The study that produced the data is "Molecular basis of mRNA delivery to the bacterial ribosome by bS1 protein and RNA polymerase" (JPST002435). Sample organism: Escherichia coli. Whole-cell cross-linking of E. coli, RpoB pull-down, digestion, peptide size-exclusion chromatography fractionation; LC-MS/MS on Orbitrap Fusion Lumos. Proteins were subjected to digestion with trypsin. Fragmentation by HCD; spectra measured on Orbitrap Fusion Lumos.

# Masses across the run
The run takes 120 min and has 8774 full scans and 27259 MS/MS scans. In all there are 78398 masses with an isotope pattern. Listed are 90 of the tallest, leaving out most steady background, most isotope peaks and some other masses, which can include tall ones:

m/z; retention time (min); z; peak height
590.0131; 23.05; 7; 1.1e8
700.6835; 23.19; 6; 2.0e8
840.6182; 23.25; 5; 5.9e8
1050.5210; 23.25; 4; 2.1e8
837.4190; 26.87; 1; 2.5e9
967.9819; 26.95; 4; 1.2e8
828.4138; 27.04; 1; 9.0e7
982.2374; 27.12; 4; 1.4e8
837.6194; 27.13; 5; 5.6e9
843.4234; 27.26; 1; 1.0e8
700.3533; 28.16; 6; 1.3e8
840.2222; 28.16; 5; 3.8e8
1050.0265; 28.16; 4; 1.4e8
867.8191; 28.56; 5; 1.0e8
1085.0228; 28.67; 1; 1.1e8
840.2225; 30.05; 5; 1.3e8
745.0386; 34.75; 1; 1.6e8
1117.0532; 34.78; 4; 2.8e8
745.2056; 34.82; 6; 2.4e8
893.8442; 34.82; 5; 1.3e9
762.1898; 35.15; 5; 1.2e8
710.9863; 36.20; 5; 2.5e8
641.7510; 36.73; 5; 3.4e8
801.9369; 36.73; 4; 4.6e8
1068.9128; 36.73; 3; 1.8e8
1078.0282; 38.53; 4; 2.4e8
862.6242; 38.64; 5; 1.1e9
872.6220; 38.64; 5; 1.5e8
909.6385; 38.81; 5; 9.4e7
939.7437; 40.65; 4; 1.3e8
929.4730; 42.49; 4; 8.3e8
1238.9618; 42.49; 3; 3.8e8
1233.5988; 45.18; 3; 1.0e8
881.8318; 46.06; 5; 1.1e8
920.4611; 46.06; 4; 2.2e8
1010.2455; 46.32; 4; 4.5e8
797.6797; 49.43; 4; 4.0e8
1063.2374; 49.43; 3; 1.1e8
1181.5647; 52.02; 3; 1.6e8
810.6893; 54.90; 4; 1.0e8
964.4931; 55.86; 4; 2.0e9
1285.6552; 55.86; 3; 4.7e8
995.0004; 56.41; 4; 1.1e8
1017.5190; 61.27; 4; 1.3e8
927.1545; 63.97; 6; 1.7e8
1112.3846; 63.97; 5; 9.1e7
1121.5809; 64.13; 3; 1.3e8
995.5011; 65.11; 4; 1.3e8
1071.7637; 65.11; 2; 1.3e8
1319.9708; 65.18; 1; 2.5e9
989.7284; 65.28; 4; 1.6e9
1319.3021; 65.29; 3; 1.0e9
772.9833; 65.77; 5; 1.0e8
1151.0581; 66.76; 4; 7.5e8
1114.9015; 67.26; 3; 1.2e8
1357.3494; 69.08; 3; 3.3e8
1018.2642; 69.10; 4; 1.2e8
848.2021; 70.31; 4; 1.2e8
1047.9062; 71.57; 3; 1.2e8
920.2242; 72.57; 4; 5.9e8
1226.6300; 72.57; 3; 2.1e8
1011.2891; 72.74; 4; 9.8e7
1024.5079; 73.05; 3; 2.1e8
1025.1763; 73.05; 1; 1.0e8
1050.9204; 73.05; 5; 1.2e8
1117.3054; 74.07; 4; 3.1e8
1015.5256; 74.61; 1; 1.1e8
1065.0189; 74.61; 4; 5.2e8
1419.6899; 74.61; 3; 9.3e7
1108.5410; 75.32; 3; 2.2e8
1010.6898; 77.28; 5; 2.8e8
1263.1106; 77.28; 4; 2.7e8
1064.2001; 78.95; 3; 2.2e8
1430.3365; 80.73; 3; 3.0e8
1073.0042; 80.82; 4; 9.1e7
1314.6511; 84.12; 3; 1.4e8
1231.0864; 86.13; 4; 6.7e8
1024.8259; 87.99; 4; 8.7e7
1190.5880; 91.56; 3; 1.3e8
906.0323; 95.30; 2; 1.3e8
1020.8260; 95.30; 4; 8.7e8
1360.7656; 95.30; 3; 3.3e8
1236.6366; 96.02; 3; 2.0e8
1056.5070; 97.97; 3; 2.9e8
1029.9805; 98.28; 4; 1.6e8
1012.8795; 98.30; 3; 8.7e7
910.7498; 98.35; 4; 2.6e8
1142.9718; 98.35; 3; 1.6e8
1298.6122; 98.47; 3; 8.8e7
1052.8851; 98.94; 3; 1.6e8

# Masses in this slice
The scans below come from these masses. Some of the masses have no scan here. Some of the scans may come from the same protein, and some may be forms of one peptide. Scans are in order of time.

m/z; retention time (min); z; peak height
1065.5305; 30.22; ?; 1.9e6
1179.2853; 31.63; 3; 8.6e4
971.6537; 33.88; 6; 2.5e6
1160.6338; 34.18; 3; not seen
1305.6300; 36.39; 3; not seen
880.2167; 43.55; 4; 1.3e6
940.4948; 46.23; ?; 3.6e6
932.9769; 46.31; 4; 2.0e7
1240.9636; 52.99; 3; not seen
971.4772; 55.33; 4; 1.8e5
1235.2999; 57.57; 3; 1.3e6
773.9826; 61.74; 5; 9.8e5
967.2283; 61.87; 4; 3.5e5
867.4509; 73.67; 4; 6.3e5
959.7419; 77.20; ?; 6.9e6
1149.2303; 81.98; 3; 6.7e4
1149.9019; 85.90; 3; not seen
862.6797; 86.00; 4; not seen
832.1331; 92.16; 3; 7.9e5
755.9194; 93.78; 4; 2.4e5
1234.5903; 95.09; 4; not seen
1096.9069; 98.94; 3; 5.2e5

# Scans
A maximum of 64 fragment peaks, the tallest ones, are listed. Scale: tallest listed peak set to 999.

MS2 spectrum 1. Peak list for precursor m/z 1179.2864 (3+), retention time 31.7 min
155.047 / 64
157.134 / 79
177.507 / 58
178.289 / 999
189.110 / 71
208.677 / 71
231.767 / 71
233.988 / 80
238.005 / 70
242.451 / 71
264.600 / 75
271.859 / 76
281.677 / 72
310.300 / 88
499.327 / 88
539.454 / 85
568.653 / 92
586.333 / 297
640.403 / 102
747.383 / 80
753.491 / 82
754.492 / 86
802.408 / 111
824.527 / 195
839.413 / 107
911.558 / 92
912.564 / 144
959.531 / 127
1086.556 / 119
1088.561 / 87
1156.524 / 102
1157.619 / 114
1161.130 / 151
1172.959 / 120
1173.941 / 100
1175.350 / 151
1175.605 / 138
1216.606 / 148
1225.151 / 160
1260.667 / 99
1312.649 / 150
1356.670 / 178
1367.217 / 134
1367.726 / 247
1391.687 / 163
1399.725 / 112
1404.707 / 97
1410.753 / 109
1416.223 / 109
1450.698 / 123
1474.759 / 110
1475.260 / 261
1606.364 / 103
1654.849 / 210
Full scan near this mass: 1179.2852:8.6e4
Possible sequences:
1. KVAEVILASPDN[+0.9840]AIHSSIAAM[+15.9949]ALEANVSEPTVNR with an M+1 precursor [85%]
2. KVAEVILASPDNAIHSSIAAM[+15.9949]ALEANVSEPTVNR with an M+2 precursor [5%]
Deamidation and a 13C precursor both add about 1 Da.
Source protein: HTH-type transcriptional regulator HexR (hexR, P46118)
Peak annotations (first sequence): {"y5": 586.333, "b6": 640.403, "b7": 753.491, "b7+i": 754.492, "y7": 802.408, "b8": 824.527, "b9": 911.558, "b9+i": 912.564, "b19^2": 959.531, "y10": 1086.556, "prec-CH4SO^3": 1157.619, "prec-H2O^3": 1172.959, "b24-NH3^2": 1216.606, "b24^2": 1225.151, "b25^2": 1260.667, "y25^2": 1312.649, "b27^2": 1367.217, "b27^2+i": 1367.726, "y27^2": 1391.687, "y13": 1399.725, "b28^2": 1410.753, "b29^2": 1475.260}

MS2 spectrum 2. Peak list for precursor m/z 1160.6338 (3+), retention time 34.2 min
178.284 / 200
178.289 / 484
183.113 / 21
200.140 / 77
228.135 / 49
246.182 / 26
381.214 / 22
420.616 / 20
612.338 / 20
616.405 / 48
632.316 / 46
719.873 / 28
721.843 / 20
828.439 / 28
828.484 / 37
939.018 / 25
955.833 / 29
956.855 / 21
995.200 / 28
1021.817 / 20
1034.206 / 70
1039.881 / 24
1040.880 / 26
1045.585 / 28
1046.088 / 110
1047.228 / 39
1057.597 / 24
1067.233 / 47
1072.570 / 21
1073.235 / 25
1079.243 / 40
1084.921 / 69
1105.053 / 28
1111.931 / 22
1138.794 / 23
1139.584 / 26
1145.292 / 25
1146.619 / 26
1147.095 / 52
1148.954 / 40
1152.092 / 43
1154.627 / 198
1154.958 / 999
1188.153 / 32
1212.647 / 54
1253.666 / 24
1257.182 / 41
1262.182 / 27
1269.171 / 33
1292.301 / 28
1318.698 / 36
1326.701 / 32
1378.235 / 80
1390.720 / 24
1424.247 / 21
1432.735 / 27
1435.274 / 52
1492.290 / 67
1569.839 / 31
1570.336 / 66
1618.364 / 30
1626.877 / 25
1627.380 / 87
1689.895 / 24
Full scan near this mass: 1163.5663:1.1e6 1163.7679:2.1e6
Possible sequences:
1. QVIGVDINQHAVDTIN[+0.9840]RGEIHIVEPDLASVVK [70%]
Source protein: UDP-N-acetyl-D-mannosamine dehydrogenase (wecC, P67066), if the peptide is right
Peak annotations: {"a2": 200.140, "b2": 228.135, "y2": 246.182, "b4-NH3": 381.214, "b6": 612.338, "y6": 616.405, "y8": 828.484, "y17^2": 939.018, "y19^2": 1046.088, "y29^3": 1047.228, "y30^3": 1084.921, "b21-H2O^2": 1147.095, "prec-H2O^3": 1154.627, "prec-NH3^3": 1154.958, "b22^2": 1212.647, "b23-NH3^2": 1253.666, "y23^2": 1257.182, "b23^2": 1262.182, "b24^2": 1326.701, "y25^2": 1378.235, "b26-NH3^2": 1424.247, "b26^2": 1432.735, "y27^2": 1492.290, "y29^2": 1570.336, "y30-NH3^2": 1618.364, "y30^2": 1626.877, "y30^2+i": 1627.380}

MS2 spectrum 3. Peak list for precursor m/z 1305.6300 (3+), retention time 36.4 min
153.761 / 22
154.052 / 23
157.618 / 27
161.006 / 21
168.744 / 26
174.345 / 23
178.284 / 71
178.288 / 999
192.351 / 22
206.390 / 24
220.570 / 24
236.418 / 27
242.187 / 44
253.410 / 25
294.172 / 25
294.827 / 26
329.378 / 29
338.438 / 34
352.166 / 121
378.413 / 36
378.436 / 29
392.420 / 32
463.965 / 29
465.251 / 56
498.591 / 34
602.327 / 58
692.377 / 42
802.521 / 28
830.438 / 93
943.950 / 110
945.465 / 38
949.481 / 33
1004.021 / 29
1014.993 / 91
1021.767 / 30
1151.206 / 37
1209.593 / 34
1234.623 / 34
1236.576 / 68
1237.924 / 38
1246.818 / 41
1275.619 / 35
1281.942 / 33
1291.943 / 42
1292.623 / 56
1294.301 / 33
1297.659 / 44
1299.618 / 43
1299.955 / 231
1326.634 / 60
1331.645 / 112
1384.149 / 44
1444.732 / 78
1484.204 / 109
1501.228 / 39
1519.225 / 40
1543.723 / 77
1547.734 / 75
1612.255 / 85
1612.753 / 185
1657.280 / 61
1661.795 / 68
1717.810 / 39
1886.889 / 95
Possible sequences:
1. GFFLQVEGASIDKQDHAANPC[+57.0215]GQIGETVDLDEAVQR [90%]
Source protein: Alkaline phosphatase (phoA, P00634)
Peak annotations: {"b3": 352.166, "b4": 465.251, "y5": 602.327, "b6": 692.377, "y7": 830.438, "y17^2": 943.950, "y8": 945.465, "b9": 949.481, "b19^2": 1014.993, "b24^2": 1292.623, "prec-H2O^3": 1299.618, "prec-NH3^3": 1299.955, "y12": 1331.645, "y13": 1444.732, "y28^2": 1519.225, "y29^2": 1547.734, "y30^2": 1612.255, "y30^2+i": 1612.753, "b31^2": 1657.280, "y31^2": 1661.795, "y17": 1886.889}

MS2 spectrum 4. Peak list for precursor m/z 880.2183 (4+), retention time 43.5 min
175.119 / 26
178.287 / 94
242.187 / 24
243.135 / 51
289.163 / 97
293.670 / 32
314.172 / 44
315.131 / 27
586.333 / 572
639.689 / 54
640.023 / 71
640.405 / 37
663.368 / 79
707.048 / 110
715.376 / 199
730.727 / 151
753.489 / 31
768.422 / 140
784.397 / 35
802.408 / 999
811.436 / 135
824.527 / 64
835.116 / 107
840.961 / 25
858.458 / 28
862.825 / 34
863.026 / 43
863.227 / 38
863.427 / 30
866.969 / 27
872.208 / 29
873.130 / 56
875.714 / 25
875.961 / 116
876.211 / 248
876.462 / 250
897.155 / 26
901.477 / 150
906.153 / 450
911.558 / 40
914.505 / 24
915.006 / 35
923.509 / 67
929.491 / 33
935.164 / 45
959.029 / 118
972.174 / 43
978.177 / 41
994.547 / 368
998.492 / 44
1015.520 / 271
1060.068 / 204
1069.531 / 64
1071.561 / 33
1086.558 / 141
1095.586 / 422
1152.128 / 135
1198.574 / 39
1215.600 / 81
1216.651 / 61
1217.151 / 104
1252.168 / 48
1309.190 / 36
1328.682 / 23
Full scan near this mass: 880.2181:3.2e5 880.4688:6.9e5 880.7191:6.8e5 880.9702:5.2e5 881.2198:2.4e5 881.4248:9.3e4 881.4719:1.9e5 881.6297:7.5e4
Possible sequences:
1. KVAEVILASPDNAIHSSIAAMALEANVSEPTVNR [99%]
Source protein: HTH-type transcriptional regulator HexR (hexR, P46118)
Peak annotations: {"y1": 175.119, "int. LE": 243.135, "y2": 289.163, "y5^2": 293.670, "int. ALE": 314.172, "int. EAN": 315.131, "y5": 586.333, "b19^3": 639.689, "b19^3+i": 640.023, "b6": 640.405, "b20^3": 663.368, "b21^3": 707.048, "y6": 715.376, "b22^3": 730.727, "b7": 753.489, "b23^3": 768.422, "y7-H2O": 784.397, "y7": 802.408, "b24^3": 811.436, "b8": 824.527, "b25^3": 835.116, "b17-NH3^2": 858.458, "b17^2": 866.969, "b26^3": 873.130, "prec-H2O^4": 875.714, "prec-NH3^4": 875.961, "prec-NH3^4+i": 876.211, "prec-NH3^4+2i": 876.462, "y8": 901.477, "b27^3": 906.153, "b9": 911.558, "b18-H2O^2": 914.505, "b18-NH3^2": 915.006, "b18^2": 923.509, "b28^3": 935.164, "b19^2": 959.029, "b29^3": 978.177, "b20^2": 994.547, "y9-NH3": 998.492, "y9": 1015.520, "b21^2": 1060.068, "y10-NH3": 1069.531, "y10": 1086.558, "b22^2": 1095.586, "b23^2": 1152.128, "y11-NH3": 1198.574, "y11": 1215.600, "b24^2": 1216.651, "b24^2+i": 1217.151, "b25^2": 1252.168, "b26^2": 1309.190, "y12": 1328.682}

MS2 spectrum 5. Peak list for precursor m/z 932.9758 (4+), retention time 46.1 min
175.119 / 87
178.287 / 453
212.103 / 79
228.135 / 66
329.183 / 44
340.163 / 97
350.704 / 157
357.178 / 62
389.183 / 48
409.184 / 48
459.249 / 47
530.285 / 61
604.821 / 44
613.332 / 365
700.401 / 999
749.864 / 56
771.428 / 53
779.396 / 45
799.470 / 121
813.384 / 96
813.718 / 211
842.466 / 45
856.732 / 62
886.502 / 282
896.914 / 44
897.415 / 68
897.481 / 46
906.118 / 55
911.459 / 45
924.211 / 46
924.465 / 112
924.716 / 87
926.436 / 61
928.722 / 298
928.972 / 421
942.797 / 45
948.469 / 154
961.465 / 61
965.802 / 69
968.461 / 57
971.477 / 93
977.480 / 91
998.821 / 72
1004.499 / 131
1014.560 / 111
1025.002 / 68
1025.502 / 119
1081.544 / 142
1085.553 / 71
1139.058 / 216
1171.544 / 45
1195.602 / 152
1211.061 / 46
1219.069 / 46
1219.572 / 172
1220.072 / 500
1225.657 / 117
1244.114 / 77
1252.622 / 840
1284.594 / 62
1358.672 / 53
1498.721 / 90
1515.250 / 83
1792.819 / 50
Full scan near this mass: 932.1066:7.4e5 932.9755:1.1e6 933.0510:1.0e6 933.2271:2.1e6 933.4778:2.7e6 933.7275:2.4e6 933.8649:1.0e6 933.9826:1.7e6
Possible sequences: unidentified

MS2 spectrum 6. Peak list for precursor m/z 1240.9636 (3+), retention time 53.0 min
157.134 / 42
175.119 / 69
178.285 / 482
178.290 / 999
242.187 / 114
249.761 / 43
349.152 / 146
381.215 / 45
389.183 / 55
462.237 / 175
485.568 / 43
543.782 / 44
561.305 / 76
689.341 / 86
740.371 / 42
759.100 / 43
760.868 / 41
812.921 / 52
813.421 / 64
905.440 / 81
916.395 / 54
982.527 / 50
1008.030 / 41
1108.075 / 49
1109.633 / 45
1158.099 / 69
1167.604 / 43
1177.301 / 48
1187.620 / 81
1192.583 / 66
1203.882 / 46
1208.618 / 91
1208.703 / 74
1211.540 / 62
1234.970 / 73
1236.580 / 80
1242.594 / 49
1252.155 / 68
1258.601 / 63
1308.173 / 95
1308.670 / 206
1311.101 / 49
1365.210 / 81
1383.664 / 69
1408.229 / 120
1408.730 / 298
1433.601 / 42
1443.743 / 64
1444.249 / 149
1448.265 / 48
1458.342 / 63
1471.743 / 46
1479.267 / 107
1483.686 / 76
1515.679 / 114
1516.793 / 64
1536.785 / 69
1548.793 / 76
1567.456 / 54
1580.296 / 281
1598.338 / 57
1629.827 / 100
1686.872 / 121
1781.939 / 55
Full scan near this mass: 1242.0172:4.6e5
Possible sequences:
1. GYQLVSDAASLNSVTEAN[+0.9840]QQKPLLGLFADGNM[+15.9949]PVR [20%]
2. GYQLVSDAASLNSVTEANQQKPLLGLFADGNM[+15.9949]PVR with an M+1 precursor [15%]
3. GYQLVSDAASLNSVTEANQQ[+0.9840]KPLLGLFADGNM[+15.9949]PVR [10%]
4. GYQLVSDAASLNSVTEANQ[+0.9840]QKPLLGLFADGNM[+15.9949]PVR [10%]
Source protein: Alkaline phosphatase (phoA, P00634), if the peptide is right
Peak annotations (first sequence): {"y1": 175.119, "b3": 349.152, "b4": 462.237, "b5": 561.305, "y6": 689.341, "y7-CH4SO": 740.371, "b9": 905.440, "y18^2": 1008.030, "y20^2": 1108.075, "y33^3": 1167.604, "y11": 1192.583, "b23^2": 1208.618, "prec-H2O^3": 1234.970, "y24^2": 1308.670, "y25^2": 1365.210, "y26^2": 1408.730, "y27^2": 1444.249, "b29^2": 1516.793, "b30-NH3^2": 1536.785, "y32^2": 1686.872}

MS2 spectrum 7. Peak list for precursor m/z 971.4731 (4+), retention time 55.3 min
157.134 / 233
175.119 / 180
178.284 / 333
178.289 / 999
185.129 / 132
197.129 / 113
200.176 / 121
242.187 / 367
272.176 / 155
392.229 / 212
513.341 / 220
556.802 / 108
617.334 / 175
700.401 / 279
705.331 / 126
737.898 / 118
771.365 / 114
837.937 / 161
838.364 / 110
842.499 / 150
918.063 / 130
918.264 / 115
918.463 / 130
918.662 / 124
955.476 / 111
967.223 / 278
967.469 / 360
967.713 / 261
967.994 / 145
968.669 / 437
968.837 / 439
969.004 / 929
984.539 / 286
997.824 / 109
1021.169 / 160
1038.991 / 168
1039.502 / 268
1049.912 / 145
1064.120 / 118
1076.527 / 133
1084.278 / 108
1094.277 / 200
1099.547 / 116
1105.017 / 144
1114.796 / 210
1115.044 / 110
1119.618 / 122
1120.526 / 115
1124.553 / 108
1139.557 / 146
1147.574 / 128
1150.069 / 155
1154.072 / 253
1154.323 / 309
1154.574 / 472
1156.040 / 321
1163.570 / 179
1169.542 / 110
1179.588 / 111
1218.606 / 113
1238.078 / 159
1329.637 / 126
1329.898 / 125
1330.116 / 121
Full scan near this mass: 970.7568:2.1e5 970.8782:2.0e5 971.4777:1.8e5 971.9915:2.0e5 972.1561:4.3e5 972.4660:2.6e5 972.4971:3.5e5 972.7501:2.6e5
Possible sequences:
1. ALLNLGHTFGHAIEAEMGYGN[+0.9840]WLHGEAVAAGM[+15.9949]VMAAR [25%]
2. ALLNLGHTFGHAIEAEMGYGN[+0.9840]WLHGEAVAAGMVM[+15.9949]AAR [20%]
The site of the modification is ambiguous.
Source protein: 3-dehydroquinate synthase (aroB, Q8X824), if the peptide is right
Peak annotations (first sequence): {"a2": 157.134, "y1": 175.119, "b2": 185.129, "b14^2": 737.898, "b16^2": 837.937, "prec-CH4SO^4": 955.476, "prec-NH3^4": 967.223, "prec-NH3^4+i": 967.469, "prec-NH3^4+2i": 967.713, "b29^3": 1021.169, "y20^2": 1039.502, "b21^2": 1099.547, "y21^2": 1105.017, "y22^2": 1169.542}

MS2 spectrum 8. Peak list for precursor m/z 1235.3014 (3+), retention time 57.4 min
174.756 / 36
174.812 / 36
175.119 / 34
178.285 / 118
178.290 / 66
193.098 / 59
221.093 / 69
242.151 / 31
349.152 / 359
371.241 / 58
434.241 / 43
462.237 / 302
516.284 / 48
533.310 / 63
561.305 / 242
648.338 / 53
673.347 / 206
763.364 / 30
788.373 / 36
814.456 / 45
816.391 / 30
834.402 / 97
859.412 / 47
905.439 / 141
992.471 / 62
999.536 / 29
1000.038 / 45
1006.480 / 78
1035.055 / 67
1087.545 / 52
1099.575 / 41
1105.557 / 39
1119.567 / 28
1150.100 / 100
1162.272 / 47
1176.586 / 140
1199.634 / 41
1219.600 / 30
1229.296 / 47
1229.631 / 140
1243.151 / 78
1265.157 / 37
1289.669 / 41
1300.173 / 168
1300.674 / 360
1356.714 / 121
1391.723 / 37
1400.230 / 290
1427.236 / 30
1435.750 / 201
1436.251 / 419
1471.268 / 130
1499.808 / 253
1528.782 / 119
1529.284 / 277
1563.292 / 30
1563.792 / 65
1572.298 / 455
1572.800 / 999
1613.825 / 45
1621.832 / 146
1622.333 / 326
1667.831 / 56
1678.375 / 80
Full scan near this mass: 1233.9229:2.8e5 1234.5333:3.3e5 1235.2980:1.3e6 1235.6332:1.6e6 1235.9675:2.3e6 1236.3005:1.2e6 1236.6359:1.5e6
Possible sequences:
1. GYQLVSDAASLNSVTEANQQKPLLGLFADGNMPVR [99%]
Source protein: Alkaline phosphatase (phoA, P00634)
Peak annotations: {"y1": 175.119, "a2": 193.098, "b2": 221.093, "int. QL": 242.151, "b3": 349.152, "y3": 371.241, "a4": 434.241, "b4": 462.237, "a5": 533.310, "b5": 561.305, "b6": 648.338, "y6": 673.347, "b7": 763.364, "y7": 788.373, "y15^2": 814.456, "b8-H2O": 816.391, "b8": 834.402, "y8": 859.412, "b9": 905.439, "b10": 992.471, "y18^2": 999.536, "y18^2+i": 1000.038, "y9": 1006.480, "y19^2": 1035.055, "b11-H2O": 1087.545, "y20^2": 1099.575, "b11": 1105.557, "y10": 1119.567, "y21^2": 1150.100, "y11": 1176.586, "y22^2": 1199.634, "b12": 1219.600, "prec-H2O^3": 1229.296, "prec-NH3^3": 1229.631, "y23^2": 1243.151, "y12": 1289.669, "y24^2": 1300.173, "y24^2+i": 1300.674, "y25^2": 1356.714, "y26-NH3^2": 1391.723, "y26^2": 1400.230, "y27-NH3^2": 1427.236, "y27^2": 1435.750, "y27^2+i": 1436.251, "y28^2": 1471.268, "y14": 1499.808, "y29^2": 1528.782, "y29^2+i": 1529.284, "y30-H2O^2": 1563.292, "y30-NH3^2": 1563.792, "y30^2": 1572.298, "y30^2+i": 1572.800, "y31^2": 1621.832, "y31^2+i": 1622.333, "y32^2": 1678.375}

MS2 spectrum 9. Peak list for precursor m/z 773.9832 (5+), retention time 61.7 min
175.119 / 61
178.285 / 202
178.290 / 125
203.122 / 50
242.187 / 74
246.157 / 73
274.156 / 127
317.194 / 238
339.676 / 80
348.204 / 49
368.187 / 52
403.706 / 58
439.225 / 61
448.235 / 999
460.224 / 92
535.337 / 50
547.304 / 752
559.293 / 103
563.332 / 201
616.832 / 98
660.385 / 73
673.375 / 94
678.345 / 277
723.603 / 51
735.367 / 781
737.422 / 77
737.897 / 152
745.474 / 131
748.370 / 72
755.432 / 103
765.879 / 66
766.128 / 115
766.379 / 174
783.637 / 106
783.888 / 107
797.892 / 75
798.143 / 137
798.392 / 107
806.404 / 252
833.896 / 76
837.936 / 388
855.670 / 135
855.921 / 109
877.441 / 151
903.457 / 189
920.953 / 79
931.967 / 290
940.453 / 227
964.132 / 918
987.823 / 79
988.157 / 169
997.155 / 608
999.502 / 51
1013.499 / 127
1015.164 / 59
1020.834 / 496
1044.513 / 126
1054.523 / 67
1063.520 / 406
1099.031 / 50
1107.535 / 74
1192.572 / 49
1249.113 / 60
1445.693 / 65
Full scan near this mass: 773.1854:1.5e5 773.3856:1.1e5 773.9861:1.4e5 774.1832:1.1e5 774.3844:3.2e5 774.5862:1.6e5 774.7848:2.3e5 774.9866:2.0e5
Possible sequences:
1. ALLNLGHTFGHAIEAEMGYGNWLHGEAVAAGMVMAAR [99%]
Source protein: 3-dehydroquinate synthase (aroB, Q8X824)
Peak annotations: {"y1": 175.119, "y2": 246.157, "y5^2": 274.156, "y3": 317.194, "y6^2": 339.676, "y7^2": 368.187, "y8^2": 403.706, "y9^2": 439.225, "y4": 448.235, "y5": 547.304, "b12^2": 616.832, "b13^2": 673.375, "y6": 678.345, "y7": 735.367, "b14^2": 737.897, "y8": 806.404, "b16^2": 837.936, "y9": 877.441, "b17^2": 903.457, "y18^2": 920.953, "b18^2": 931.967, "b26^3": 940.453, "b27^3": 964.132, "b28^3": 997.155, "b19^2": 1013.499, "b29^3": 1020.834, "b30^3": 1044.513, "b31^3": 1063.520, "b21^2": 1099.031, "b27^2": 1445.693}

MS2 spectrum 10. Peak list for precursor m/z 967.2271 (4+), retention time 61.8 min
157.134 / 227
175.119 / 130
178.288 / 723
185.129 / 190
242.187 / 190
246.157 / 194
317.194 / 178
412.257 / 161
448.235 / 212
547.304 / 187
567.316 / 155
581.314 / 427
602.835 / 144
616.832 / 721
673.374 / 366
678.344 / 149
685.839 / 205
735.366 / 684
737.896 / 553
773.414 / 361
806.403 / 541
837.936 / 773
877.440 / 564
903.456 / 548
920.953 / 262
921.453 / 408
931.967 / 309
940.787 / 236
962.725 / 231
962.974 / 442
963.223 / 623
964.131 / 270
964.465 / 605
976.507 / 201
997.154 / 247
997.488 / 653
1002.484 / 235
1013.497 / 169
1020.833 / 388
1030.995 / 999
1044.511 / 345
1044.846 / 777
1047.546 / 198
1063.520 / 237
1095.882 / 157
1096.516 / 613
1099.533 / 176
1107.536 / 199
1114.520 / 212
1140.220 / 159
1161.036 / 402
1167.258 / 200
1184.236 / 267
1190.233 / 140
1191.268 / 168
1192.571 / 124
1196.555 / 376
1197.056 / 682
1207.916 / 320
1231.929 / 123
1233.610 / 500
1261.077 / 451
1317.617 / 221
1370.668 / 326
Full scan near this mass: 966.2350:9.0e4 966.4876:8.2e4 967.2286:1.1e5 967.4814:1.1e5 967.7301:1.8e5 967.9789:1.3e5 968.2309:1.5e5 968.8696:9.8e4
The same neutral mass as scan 9, in a different charge state and at about the same time. Shared peaks include scan 9's y3, y4, y5, y6, y7, y8, y9 and y18^2.
Possible sequences:
1. ALLNLGHTFGHAIEAEMGYGNWLHGEAVAAGMVMAAR [99%]
Source protein: 3-dehydroquinate synthase (aroB, Q8X824)
Peak annotations: {"a2": 157.134, "y1": 175.119, "b2": 185.129, "y2": 246.157, "y3": 317.194, "b4": 412.257, "y4": 448.235, "y5": 547.304, "b11^2": 581.314, "b12^2": 616.832, "b13^2": 673.374, "y6": 678.344, "y14^2": 685.839, "y7": 735.366, "b14^2": 737.896, "b15^2": 773.414, "y8": 806.403, "b16^2": 837.936, "y9": 877.440, "b17^2": 903.456, "y18^2": 920.953, "y18^2+i": 921.453, "b18^2": 931.967, "prec-H2O^4": 962.725, "prec-NH3^4": 962.974, "prec-NH3^4+i": 963.223, "b27^3": 964.131, "b27^3+i": 964.465, "y10": 976.507, "b28^3": 997.154, "b28^3+i": 997.488, "y19^2": 1002.484, "b19^2": 1013.497, "b29^3": 1020.833, "y20^2": 1030.995, "b30^3": 1044.511, "b30^3+i": 1044.846, "y11": 1047.546, "b31^3": 1063.520, "y21^2": 1096.516, "y32^3": 1114.520, "b33^3": 1140.220, "y22^2": 1161.036, "y34^3": 1190.233, "y23^2": 1196.555, "y23^2+i": 1197.056, "y13": 1233.610, "y24^2": 1261.077, "y25^2": 1317.617, "y14": 1370.668}

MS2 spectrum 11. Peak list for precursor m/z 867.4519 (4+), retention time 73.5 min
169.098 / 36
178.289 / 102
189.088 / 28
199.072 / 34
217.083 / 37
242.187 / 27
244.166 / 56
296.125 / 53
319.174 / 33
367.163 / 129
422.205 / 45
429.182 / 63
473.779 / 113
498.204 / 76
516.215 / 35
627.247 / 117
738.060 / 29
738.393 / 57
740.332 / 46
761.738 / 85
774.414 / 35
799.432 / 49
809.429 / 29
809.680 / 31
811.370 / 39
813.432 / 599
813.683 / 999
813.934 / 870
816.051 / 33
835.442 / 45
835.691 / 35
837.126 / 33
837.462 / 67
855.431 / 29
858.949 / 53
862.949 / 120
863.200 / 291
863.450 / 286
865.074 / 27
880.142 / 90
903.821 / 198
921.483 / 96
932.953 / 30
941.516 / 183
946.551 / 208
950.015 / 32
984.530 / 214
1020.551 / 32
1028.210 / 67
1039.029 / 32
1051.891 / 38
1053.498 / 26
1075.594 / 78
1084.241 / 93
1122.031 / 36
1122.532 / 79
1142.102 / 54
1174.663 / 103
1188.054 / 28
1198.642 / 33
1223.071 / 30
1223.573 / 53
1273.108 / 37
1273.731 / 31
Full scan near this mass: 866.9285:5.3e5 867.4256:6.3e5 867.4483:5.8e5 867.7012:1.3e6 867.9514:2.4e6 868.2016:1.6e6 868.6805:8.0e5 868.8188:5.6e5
Possible sequences:
1. ESPAMEIAELIAQWHSGETLVVEPNIHQLPK [99%]
Source protein: UDP-N-acetyl-D-mannosamine dehydrogenase (wecC, P67066)
Peak annotations: {"int. PA": 169.098, "a2": 189.088, "b2-H2O": 199.072, "b2": 217.083, "y2": 244.166, "b3-H2O": 296.125, "b4-H2O": 367.163, "int. PAME": 429.182, "y8^2": 473.779, "b5-H2O": 498.204, "b5": 516.215, "b6-H2O": 627.247, "y19^3": 738.060, "y19^3+i": 738.393, "b7-H2O": 740.332, "y20^3": 761.738, "y21^3": 799.432, "b8-H2O": 811.370, "y29^4": 813.432, "y29^4+i": 813.683, "y29^4+2i": 813.934, "y22^3": 837.126, "y15^2": 837.462, "prec-H2O^4": 862.949, "prec-NH3^4": 863.200, "prec-NH3^4+i": 863.450, "y23^3": 880.142, "y24^3": 903.821, "y25^3": 941.516, "y8": 946.551, "y26^3": 984.530, "y27^3": 1028.210, "y28^3": 1051.891, "b10-H2O": 1053.498, "y9": 1075.594, "y29^3": 1084.241, "y20^2": 1142.102, "y10": 1174.663, "y21^2": 1198.642, "y11": 1273.731}

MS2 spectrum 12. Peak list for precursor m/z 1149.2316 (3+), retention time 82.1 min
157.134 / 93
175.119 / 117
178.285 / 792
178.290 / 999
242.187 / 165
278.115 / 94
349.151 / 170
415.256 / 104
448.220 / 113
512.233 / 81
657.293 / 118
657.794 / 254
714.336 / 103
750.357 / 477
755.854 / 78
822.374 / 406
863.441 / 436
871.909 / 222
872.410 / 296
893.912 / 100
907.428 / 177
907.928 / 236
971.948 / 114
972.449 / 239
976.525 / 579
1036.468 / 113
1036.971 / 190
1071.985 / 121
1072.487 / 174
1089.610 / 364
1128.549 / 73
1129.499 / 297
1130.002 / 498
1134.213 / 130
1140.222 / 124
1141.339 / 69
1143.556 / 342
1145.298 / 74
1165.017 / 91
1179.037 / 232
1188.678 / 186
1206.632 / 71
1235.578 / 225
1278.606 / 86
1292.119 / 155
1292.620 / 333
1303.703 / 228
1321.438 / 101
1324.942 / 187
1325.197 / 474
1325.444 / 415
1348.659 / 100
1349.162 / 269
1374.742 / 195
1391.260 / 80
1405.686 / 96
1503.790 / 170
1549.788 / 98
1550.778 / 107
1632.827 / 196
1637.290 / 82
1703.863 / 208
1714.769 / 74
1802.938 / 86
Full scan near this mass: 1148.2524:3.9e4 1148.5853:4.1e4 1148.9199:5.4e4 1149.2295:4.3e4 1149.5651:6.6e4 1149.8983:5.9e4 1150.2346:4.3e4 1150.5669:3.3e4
Possible sequences:
1. M[+15.9949]AD[-18.0106]LLDATHGYQLTDVAEEADVLLLNTC[+57.0215]SIR [30%]
2. M[+15.9949]ADLLD[-18.0106]ATHGYQLTDVAEEADVLLLNTC[+57.0215]SIR [30%]
3. M[+15.9949]ADLLDAT[-18.0106]HGYQLTDVAEEADVLLLNTC[+57.0215]SIR [25%]
The site of the modification is ambiguous.
Source protein: tRNA-2-methylthio-N(6)-dimethylallyladenosine synthase (miaB, P0AEI3)
Peak annotations (first sequence): {"y1": 175.119, "int. GYQ": 349.151, "b10^2": 512.233, "b6": 657.293, "b12^2": 657.794, "b13^2": 714.336, "y6": 750.357, "b14-H2O^2": 755.854, "b15^2": 822.374, "y7": 863.441, "b16^2": 871.909, "b16^2+i": 872.410, "b17^2": 907.428, "b17^2+i": 907.928, "b18^2": 971.948, "b18^2+i": 972.449, "y8": 976.525, "b19^2": 1036.468, "b19^2+i": 1036.971, "b20^2": 1071.985, "b20^2+i": 1072.487, "y9": 1089.610, "b21^2": 1129.499, "b21^2+i": 1130.002, "prec-NH3^3": 1143.556, "b22^2": 1179.037, "y10": 1188.678, "b23^2": 1235.578, "b24^2": 1292.119, "b24^2+i": 1292.620, "y11": 1303.703, "b25^2": 1348.659, "b25^2+i": 1349.162, "y12": 1374.742, "b26^2": 1405.686, "y13": 1503.790, "y14": 1632.827, "y15": 1703.863, "y16": 1802.938}

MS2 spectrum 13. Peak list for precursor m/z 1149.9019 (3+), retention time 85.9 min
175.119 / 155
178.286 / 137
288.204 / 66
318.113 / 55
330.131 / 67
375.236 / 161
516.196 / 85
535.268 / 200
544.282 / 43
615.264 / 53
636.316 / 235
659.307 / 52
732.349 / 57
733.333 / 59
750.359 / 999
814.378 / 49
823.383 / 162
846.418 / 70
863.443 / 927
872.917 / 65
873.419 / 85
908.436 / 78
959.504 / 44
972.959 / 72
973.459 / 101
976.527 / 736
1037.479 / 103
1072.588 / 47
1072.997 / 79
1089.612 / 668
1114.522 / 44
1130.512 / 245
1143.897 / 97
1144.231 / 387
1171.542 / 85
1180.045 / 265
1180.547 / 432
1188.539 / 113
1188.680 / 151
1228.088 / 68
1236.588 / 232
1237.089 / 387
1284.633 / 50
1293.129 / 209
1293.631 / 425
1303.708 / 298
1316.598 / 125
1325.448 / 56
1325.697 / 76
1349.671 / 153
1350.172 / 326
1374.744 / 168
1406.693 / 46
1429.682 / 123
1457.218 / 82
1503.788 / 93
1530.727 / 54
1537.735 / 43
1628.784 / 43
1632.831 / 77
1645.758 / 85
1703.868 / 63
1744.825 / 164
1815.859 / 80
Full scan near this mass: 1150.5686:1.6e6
Possible sequences:
1. MADLLDATHGYQLTDVAEEADVLLLNTC[+57.0215]SIR [99%]
Source protein: tRNA-2-methylthio-N(6)-dimethylallyladenosine synthase (miaB, P0AEI3)
Peak annotations: {"y1": 175.119, "y2": 288.204, "b3": 318.113, "int. AEE": 330.131, "y3": 375.236, "y4": 535.268, "b5": 544.282, "y5": 636.316, "b6": 659.307, "y6-H2O": 732.349, "y6-NH3": 733.333, "y6": 750.359, "b15-H2O^2": 814.378, "b15^2": 823.383, "y7-NH3": 846.418, "y7": 863.443, "b16^2": 872.917, "b16^2+i": 873.419, "b17^2": 908.436, "y8-NH3": 959.504, "b18^2": 972.959, "b18^2+i": 973.459, "y8": 976.527, "b19^2": 1037.479, "y9-NH3": 1072.588, "b20^2": 1072.997, "y9": 1089.612, "b21^2": 1130.512, "prec-H2O^3": 1143.897, "prec-NH3^3": 1144.231, "b22-NH3^2": 1171.542, "b22^2": 1180.045, "b22^2+i": 1180.547, "b11": 1188.539, "y10": 1188.680, "b23^2": 1236.588, "b23^2+i": 1237.089, "b24^2": 1293.129, "b24^2+i": 1293.631, "y11": 1303.708, "b12": 1316.598, "b25^2": 1349.671, "b25^2+i": 1350.172, "y12": 1374.744, "b26^2": 1406.693, "b13": 1429.682, "b27^2": 1457.218, "y13": 1503.788, "b14": 1530.727, "b30-NH3^2": 1628.784, "y14": 1632.831, "b15": 1645.758, "y15": 1703.868, "b16": 1744.825, "b17": 1815.859}

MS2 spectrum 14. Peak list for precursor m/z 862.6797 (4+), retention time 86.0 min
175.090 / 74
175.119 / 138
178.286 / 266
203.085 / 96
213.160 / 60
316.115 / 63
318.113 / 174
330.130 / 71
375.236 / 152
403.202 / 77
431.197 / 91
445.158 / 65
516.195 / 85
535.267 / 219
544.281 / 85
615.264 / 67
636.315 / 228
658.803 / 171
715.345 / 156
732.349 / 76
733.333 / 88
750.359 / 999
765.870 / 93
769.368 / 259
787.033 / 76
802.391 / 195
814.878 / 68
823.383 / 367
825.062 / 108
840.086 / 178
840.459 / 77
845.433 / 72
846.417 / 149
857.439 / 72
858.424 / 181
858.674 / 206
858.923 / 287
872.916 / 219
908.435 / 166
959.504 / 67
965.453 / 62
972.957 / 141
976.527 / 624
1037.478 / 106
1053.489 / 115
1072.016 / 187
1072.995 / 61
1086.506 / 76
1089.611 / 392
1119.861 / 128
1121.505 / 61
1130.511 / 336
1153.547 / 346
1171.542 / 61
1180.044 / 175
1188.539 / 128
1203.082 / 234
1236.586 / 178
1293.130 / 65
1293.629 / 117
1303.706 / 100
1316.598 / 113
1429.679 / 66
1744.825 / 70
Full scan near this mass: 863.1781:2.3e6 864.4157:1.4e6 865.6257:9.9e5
The same neutral mass as scan 13, in a different charge state and at about the same time. Recurring here: scan 13's y1, y3, y4, y5, y6, y8, y9 and y11.
Possible sequences:
1. MADLLDATHGYQLTDVAEEADVLLLNTC[+57.0215]SIR [99%]
Source protein: tRNA-2-methylthio-N(6)-dimethylallyladenosine synthase (miaB, P0AEI3)
Peak annotations: {"a2": 175.090, "y1": 175.119, "b2": 203.085, "int. VL": 213.160, "int. EAD": 316.115, "b3": 318.113, "int. AEE": 330.130, "y3": 375.236, "a4": 403.202, "b4": 431.197, "int. EEAD": 445.158, "y4": 535.267, "b5": 544.281, "y5": 636.315, "b12^2": 658.803, "b13^2": 715.345, "y6-H2O": 732.349, "y6-NH3": 733.333, "y6": 750.359, "b14^2": 765.870, "b15^2": 823.383, "y7-H2O": 845.433, "y7-NH3": 846.417, "prec-NH3^4": 858.424, "prec-NH3^4+i": 858.674, "prec-NH3^4+2i": 858.923, "b16^2": 872.916, "b17^2": 908.435, "y8-NH3": 959.504, "b18^2": 972.957, "y8": 976.527, "b19^2": 1037.478, "b20^2": 1072.995, "y9": 1089.611, "b21-H2O^2": 1121.505, "b21^2": 1130.511, "b22-NH3^2": 1171.542, "b22^2": 1180.044, "b11": 1188.539, "b23^2": 1236.586, "b24^2": 1293.130, "b24^2+i": 1293.629, "y11": 1303.706, "b12": 1316.598, "b13": 1429.679, "b16": 1744.825}

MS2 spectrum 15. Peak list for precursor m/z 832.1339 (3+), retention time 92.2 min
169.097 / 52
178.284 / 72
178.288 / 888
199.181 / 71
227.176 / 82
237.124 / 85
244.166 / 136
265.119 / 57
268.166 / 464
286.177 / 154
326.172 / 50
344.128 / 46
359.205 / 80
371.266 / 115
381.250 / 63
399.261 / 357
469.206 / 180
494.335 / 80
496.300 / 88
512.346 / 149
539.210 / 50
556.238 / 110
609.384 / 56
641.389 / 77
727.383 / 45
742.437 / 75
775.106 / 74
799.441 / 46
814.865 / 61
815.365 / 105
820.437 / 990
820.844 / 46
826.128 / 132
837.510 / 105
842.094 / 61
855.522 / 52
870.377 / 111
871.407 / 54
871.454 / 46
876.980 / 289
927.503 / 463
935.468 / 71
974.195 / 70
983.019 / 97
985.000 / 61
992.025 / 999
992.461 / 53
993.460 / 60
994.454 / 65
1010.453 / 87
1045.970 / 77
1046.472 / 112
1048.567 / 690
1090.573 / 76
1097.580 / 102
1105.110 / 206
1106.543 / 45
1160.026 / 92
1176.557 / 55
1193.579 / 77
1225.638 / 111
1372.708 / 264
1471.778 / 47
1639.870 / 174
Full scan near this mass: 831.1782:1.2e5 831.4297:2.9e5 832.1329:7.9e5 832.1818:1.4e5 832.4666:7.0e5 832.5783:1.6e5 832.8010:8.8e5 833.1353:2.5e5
Possible sequences:
1. ATLLIETLPAVFQMDEILHALR [99%]
Source protein: Malate synthase A (aceB, P08997)
Peak annotations: {"int. PA": 169.097, "int. LL-CO": 199.181, "int. LL": 227.176, "b3-H2O": 268.166, "b3": 286.177, "a4": 371.266, "b4-H2O": 381.250, "b4": 399.261, "b5-H2O": 494.335, "y4": 496.300, "b5": 512.346, "y5": 609.384, "b6": 641.389, "y12-H2O^2": 727.383, "b7": 742.437, "y14^2": 820.437, "prec-H2O^3": 826.128, "b8-H2O": 837.510, "b8": 855.522, "y15^2": 876.980, "y16^2": 927.503, "y17-H2O^2": 983.019, "y17^2": 992.025, "y18^2": 1048.567, "y9": 1097.580, "y19^2": 1105.110, "y10": 1225.638, "y11": 1372.708, "y12": 1471.778, "y14": 1639.870}

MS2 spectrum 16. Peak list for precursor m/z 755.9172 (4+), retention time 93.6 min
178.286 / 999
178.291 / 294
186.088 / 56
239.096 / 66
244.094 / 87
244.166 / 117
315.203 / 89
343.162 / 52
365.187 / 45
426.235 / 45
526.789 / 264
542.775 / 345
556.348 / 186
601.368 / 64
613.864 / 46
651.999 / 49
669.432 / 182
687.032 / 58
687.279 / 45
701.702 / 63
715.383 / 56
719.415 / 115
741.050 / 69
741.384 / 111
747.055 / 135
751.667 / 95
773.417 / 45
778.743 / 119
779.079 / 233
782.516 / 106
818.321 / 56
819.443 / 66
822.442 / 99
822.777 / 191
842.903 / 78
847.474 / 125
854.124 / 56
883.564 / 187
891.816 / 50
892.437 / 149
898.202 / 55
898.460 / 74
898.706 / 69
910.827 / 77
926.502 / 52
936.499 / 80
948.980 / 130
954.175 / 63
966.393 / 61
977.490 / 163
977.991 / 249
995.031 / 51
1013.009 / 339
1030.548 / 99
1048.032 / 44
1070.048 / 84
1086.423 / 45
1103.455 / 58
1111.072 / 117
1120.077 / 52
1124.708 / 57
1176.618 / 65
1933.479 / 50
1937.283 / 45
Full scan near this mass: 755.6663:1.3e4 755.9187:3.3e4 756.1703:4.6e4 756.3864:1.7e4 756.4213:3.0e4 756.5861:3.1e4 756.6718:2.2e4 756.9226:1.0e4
Possible sequences:
1. TAPDGEHGVNLVHLEDVIGAITLLLQAPK [90%]
Source protein: Protein YeeZ (yeeZ, P0AD13)
Peak annotations: {"y2": 244.166, "y3": 315.203, "y4-NH3": 426.235, "y5": 556.348, "b19^3": 651.999, "y6": 669.432, "b22^3": 747.055, "prec-NH3^4": 751.667, "y7": 782.516, "b24^3": 822.442, "b24^3+i": 822.777, "b16^2": 842.903, "y8": 883.564, "b17^2": 892.437, "b27^3": 926.502, "b18^2": 948.980, "b19^2": 977.490, "b19^2+i": 977.991, "b20^2": 1013.009, "b22-H2O^2": 1111.072, "b22^2": 1120.077, "y11": 1124.708, "b23^2": 1176.618}

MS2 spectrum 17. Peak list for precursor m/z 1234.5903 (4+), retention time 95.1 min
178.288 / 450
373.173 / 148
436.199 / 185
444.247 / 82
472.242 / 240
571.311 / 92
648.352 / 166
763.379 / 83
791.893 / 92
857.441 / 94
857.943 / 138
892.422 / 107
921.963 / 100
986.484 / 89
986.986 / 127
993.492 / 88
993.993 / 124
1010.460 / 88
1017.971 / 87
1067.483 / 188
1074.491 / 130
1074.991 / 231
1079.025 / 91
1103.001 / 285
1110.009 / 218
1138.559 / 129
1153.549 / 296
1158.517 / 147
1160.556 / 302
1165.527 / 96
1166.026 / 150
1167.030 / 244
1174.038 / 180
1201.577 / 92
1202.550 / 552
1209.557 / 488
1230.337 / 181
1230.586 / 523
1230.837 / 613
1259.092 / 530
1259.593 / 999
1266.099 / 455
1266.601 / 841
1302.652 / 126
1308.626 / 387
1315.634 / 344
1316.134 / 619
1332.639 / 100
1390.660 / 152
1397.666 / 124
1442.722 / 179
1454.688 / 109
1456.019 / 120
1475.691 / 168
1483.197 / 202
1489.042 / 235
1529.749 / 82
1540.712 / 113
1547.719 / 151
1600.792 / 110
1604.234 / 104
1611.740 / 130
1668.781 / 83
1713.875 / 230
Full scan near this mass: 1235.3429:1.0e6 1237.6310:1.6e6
Possible sequences: unassigned

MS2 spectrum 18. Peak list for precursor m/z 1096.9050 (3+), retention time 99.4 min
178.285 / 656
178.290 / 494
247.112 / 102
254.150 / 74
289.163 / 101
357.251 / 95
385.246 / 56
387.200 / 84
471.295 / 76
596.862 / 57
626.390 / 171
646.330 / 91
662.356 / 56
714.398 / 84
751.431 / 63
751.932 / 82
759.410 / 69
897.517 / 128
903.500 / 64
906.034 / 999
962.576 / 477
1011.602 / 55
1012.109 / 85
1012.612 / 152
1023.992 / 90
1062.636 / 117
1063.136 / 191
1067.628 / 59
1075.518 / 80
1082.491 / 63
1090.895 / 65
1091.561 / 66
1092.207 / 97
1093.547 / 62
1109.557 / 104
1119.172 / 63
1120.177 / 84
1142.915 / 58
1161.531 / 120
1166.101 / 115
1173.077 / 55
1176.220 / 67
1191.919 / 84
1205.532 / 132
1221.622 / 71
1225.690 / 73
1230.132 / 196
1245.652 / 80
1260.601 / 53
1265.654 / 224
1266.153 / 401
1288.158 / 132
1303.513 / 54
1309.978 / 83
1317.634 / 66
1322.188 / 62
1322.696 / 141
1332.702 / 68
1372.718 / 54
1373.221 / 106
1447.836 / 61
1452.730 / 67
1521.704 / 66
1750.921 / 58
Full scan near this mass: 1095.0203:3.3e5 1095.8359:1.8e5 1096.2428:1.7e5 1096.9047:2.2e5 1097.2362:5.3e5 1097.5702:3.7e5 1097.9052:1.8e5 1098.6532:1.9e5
Possible sequences:
1. LTGLC[+57.0215]TLAQLDEALATADVLVM[+15.9949]LVDHSQFK [90%]
Source protein: UDP-N-acetyl-D-mannosamine dehydrogenase (wecC, P67066)
Peak annotations: {"b3-H2O": 254.150, "a4": 357.251, "b4": 385.246, "b6": 646.330, "b7": 759.410, "prec-H2O^3": 1090.895, "y20^2": 1109.557, "y21^2": 1166.101, "y22-NH3^2": 1221.622, "y22^2": 1230.132, "y23^2": 1265.654, "y23^2+i": 1266.153, "y24^2": 1322.188, "y24^2+i": 1322.696, "y11": 1332.702, "y25^2": 1372.718, "y25^2+i": 1373.221, "y26^2": 1452.730}

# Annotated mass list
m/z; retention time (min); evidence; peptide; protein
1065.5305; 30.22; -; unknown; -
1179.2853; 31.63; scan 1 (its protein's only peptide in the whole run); KVAEVILASPDN[+0.9840]AIHSSIAAM[+15.9949]ALEANVSEPTVNR with an M+1 precursor; hexR (rests on one peptide)
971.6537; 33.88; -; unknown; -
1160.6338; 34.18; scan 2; QVIGVDINQHAVDTIN[+0.9840]RGEIHIVEPDLASVVK (uncertain); wecC, if the peptide is right
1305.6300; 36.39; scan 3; GFFLQVEGASIDKQDHAANPC[+57.0215]GQIGETVDLDEAVQR; phoA
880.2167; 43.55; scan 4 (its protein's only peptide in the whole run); KVAEVILASPDNAIHSSIAAMALEANVSEPTVNR; hexR (rests on one peptide)
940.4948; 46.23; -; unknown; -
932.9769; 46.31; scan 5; unknown; -
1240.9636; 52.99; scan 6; GYQLVSDAASLNSVTEAN[+0.9840]QQKPLLGLFADGNM[+15.9949]PVR (only a guess); phoA, if the peptide is right
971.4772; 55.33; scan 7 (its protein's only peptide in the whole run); ALLNLGHTFGHAIEAEMGYGN[+0.9840]WLHGEAVAAGM[+15.9949]VMAAR (only a guess); aroB, if the peptide is right (rests on one peptide)
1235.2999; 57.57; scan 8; GYQLVSDAASLNSVTEANQQKPLLGLFADGNMPVR; phoA
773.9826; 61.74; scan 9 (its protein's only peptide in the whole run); ALLNLGHTFGHAIEAEMGYGNWLHGEAVAAGMVMAAR; aroB (rests on one peptide)
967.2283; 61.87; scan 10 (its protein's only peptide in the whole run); ALLNLGHTFGHAIEAEMGYGNWLHGEAVAAGMVMAAR; aroB (rests on one peptide)
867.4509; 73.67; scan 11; ESPAMEIAELIAQWHSGETLVVEPNIHQLPK; wecC
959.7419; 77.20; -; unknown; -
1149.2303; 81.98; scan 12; M[+15.9949]AD[-18.0106]LLDATHGYQLTDVAEEADVLLLNTC[+57.0215]SIR (site uncertain); miaB
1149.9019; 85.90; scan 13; MADLLDATHGYQLTDVAEEADVLLLNTC[+57.0215]SIR; miaB
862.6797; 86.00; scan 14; MADLLDATHGYQLTDVAEEADVLLLNTC[+57.0215]SIR; miaB
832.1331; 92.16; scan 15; ATLLIETLPAVFQMDEILHALR; aceB
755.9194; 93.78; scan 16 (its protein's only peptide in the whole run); TAPDGEHGVNLVHLEDVIGAITLLLQAPK; yeeZ (rests on one peptide)
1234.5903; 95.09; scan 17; unknown; -
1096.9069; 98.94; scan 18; LTGLC[+57.0215]TLAQLDEALATADVLVM[+15.9949]LVDHSQFK; wecC

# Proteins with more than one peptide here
- Scans 3 and 8: 2 peptides of Alkaline phosphatase (phoA, P00634). These scans cover residues 255-289 and 338-373 of its 471 residues. Scan 6 may belong here too.
- Scans 11 and 18: 2 peptides of UDP-N-acetyl-D-mannosamine dehydrogenase (wecC, P67066). These scans cover residues 339-369 and 371-400 of its 420 residues. Scan 2 may belong here too.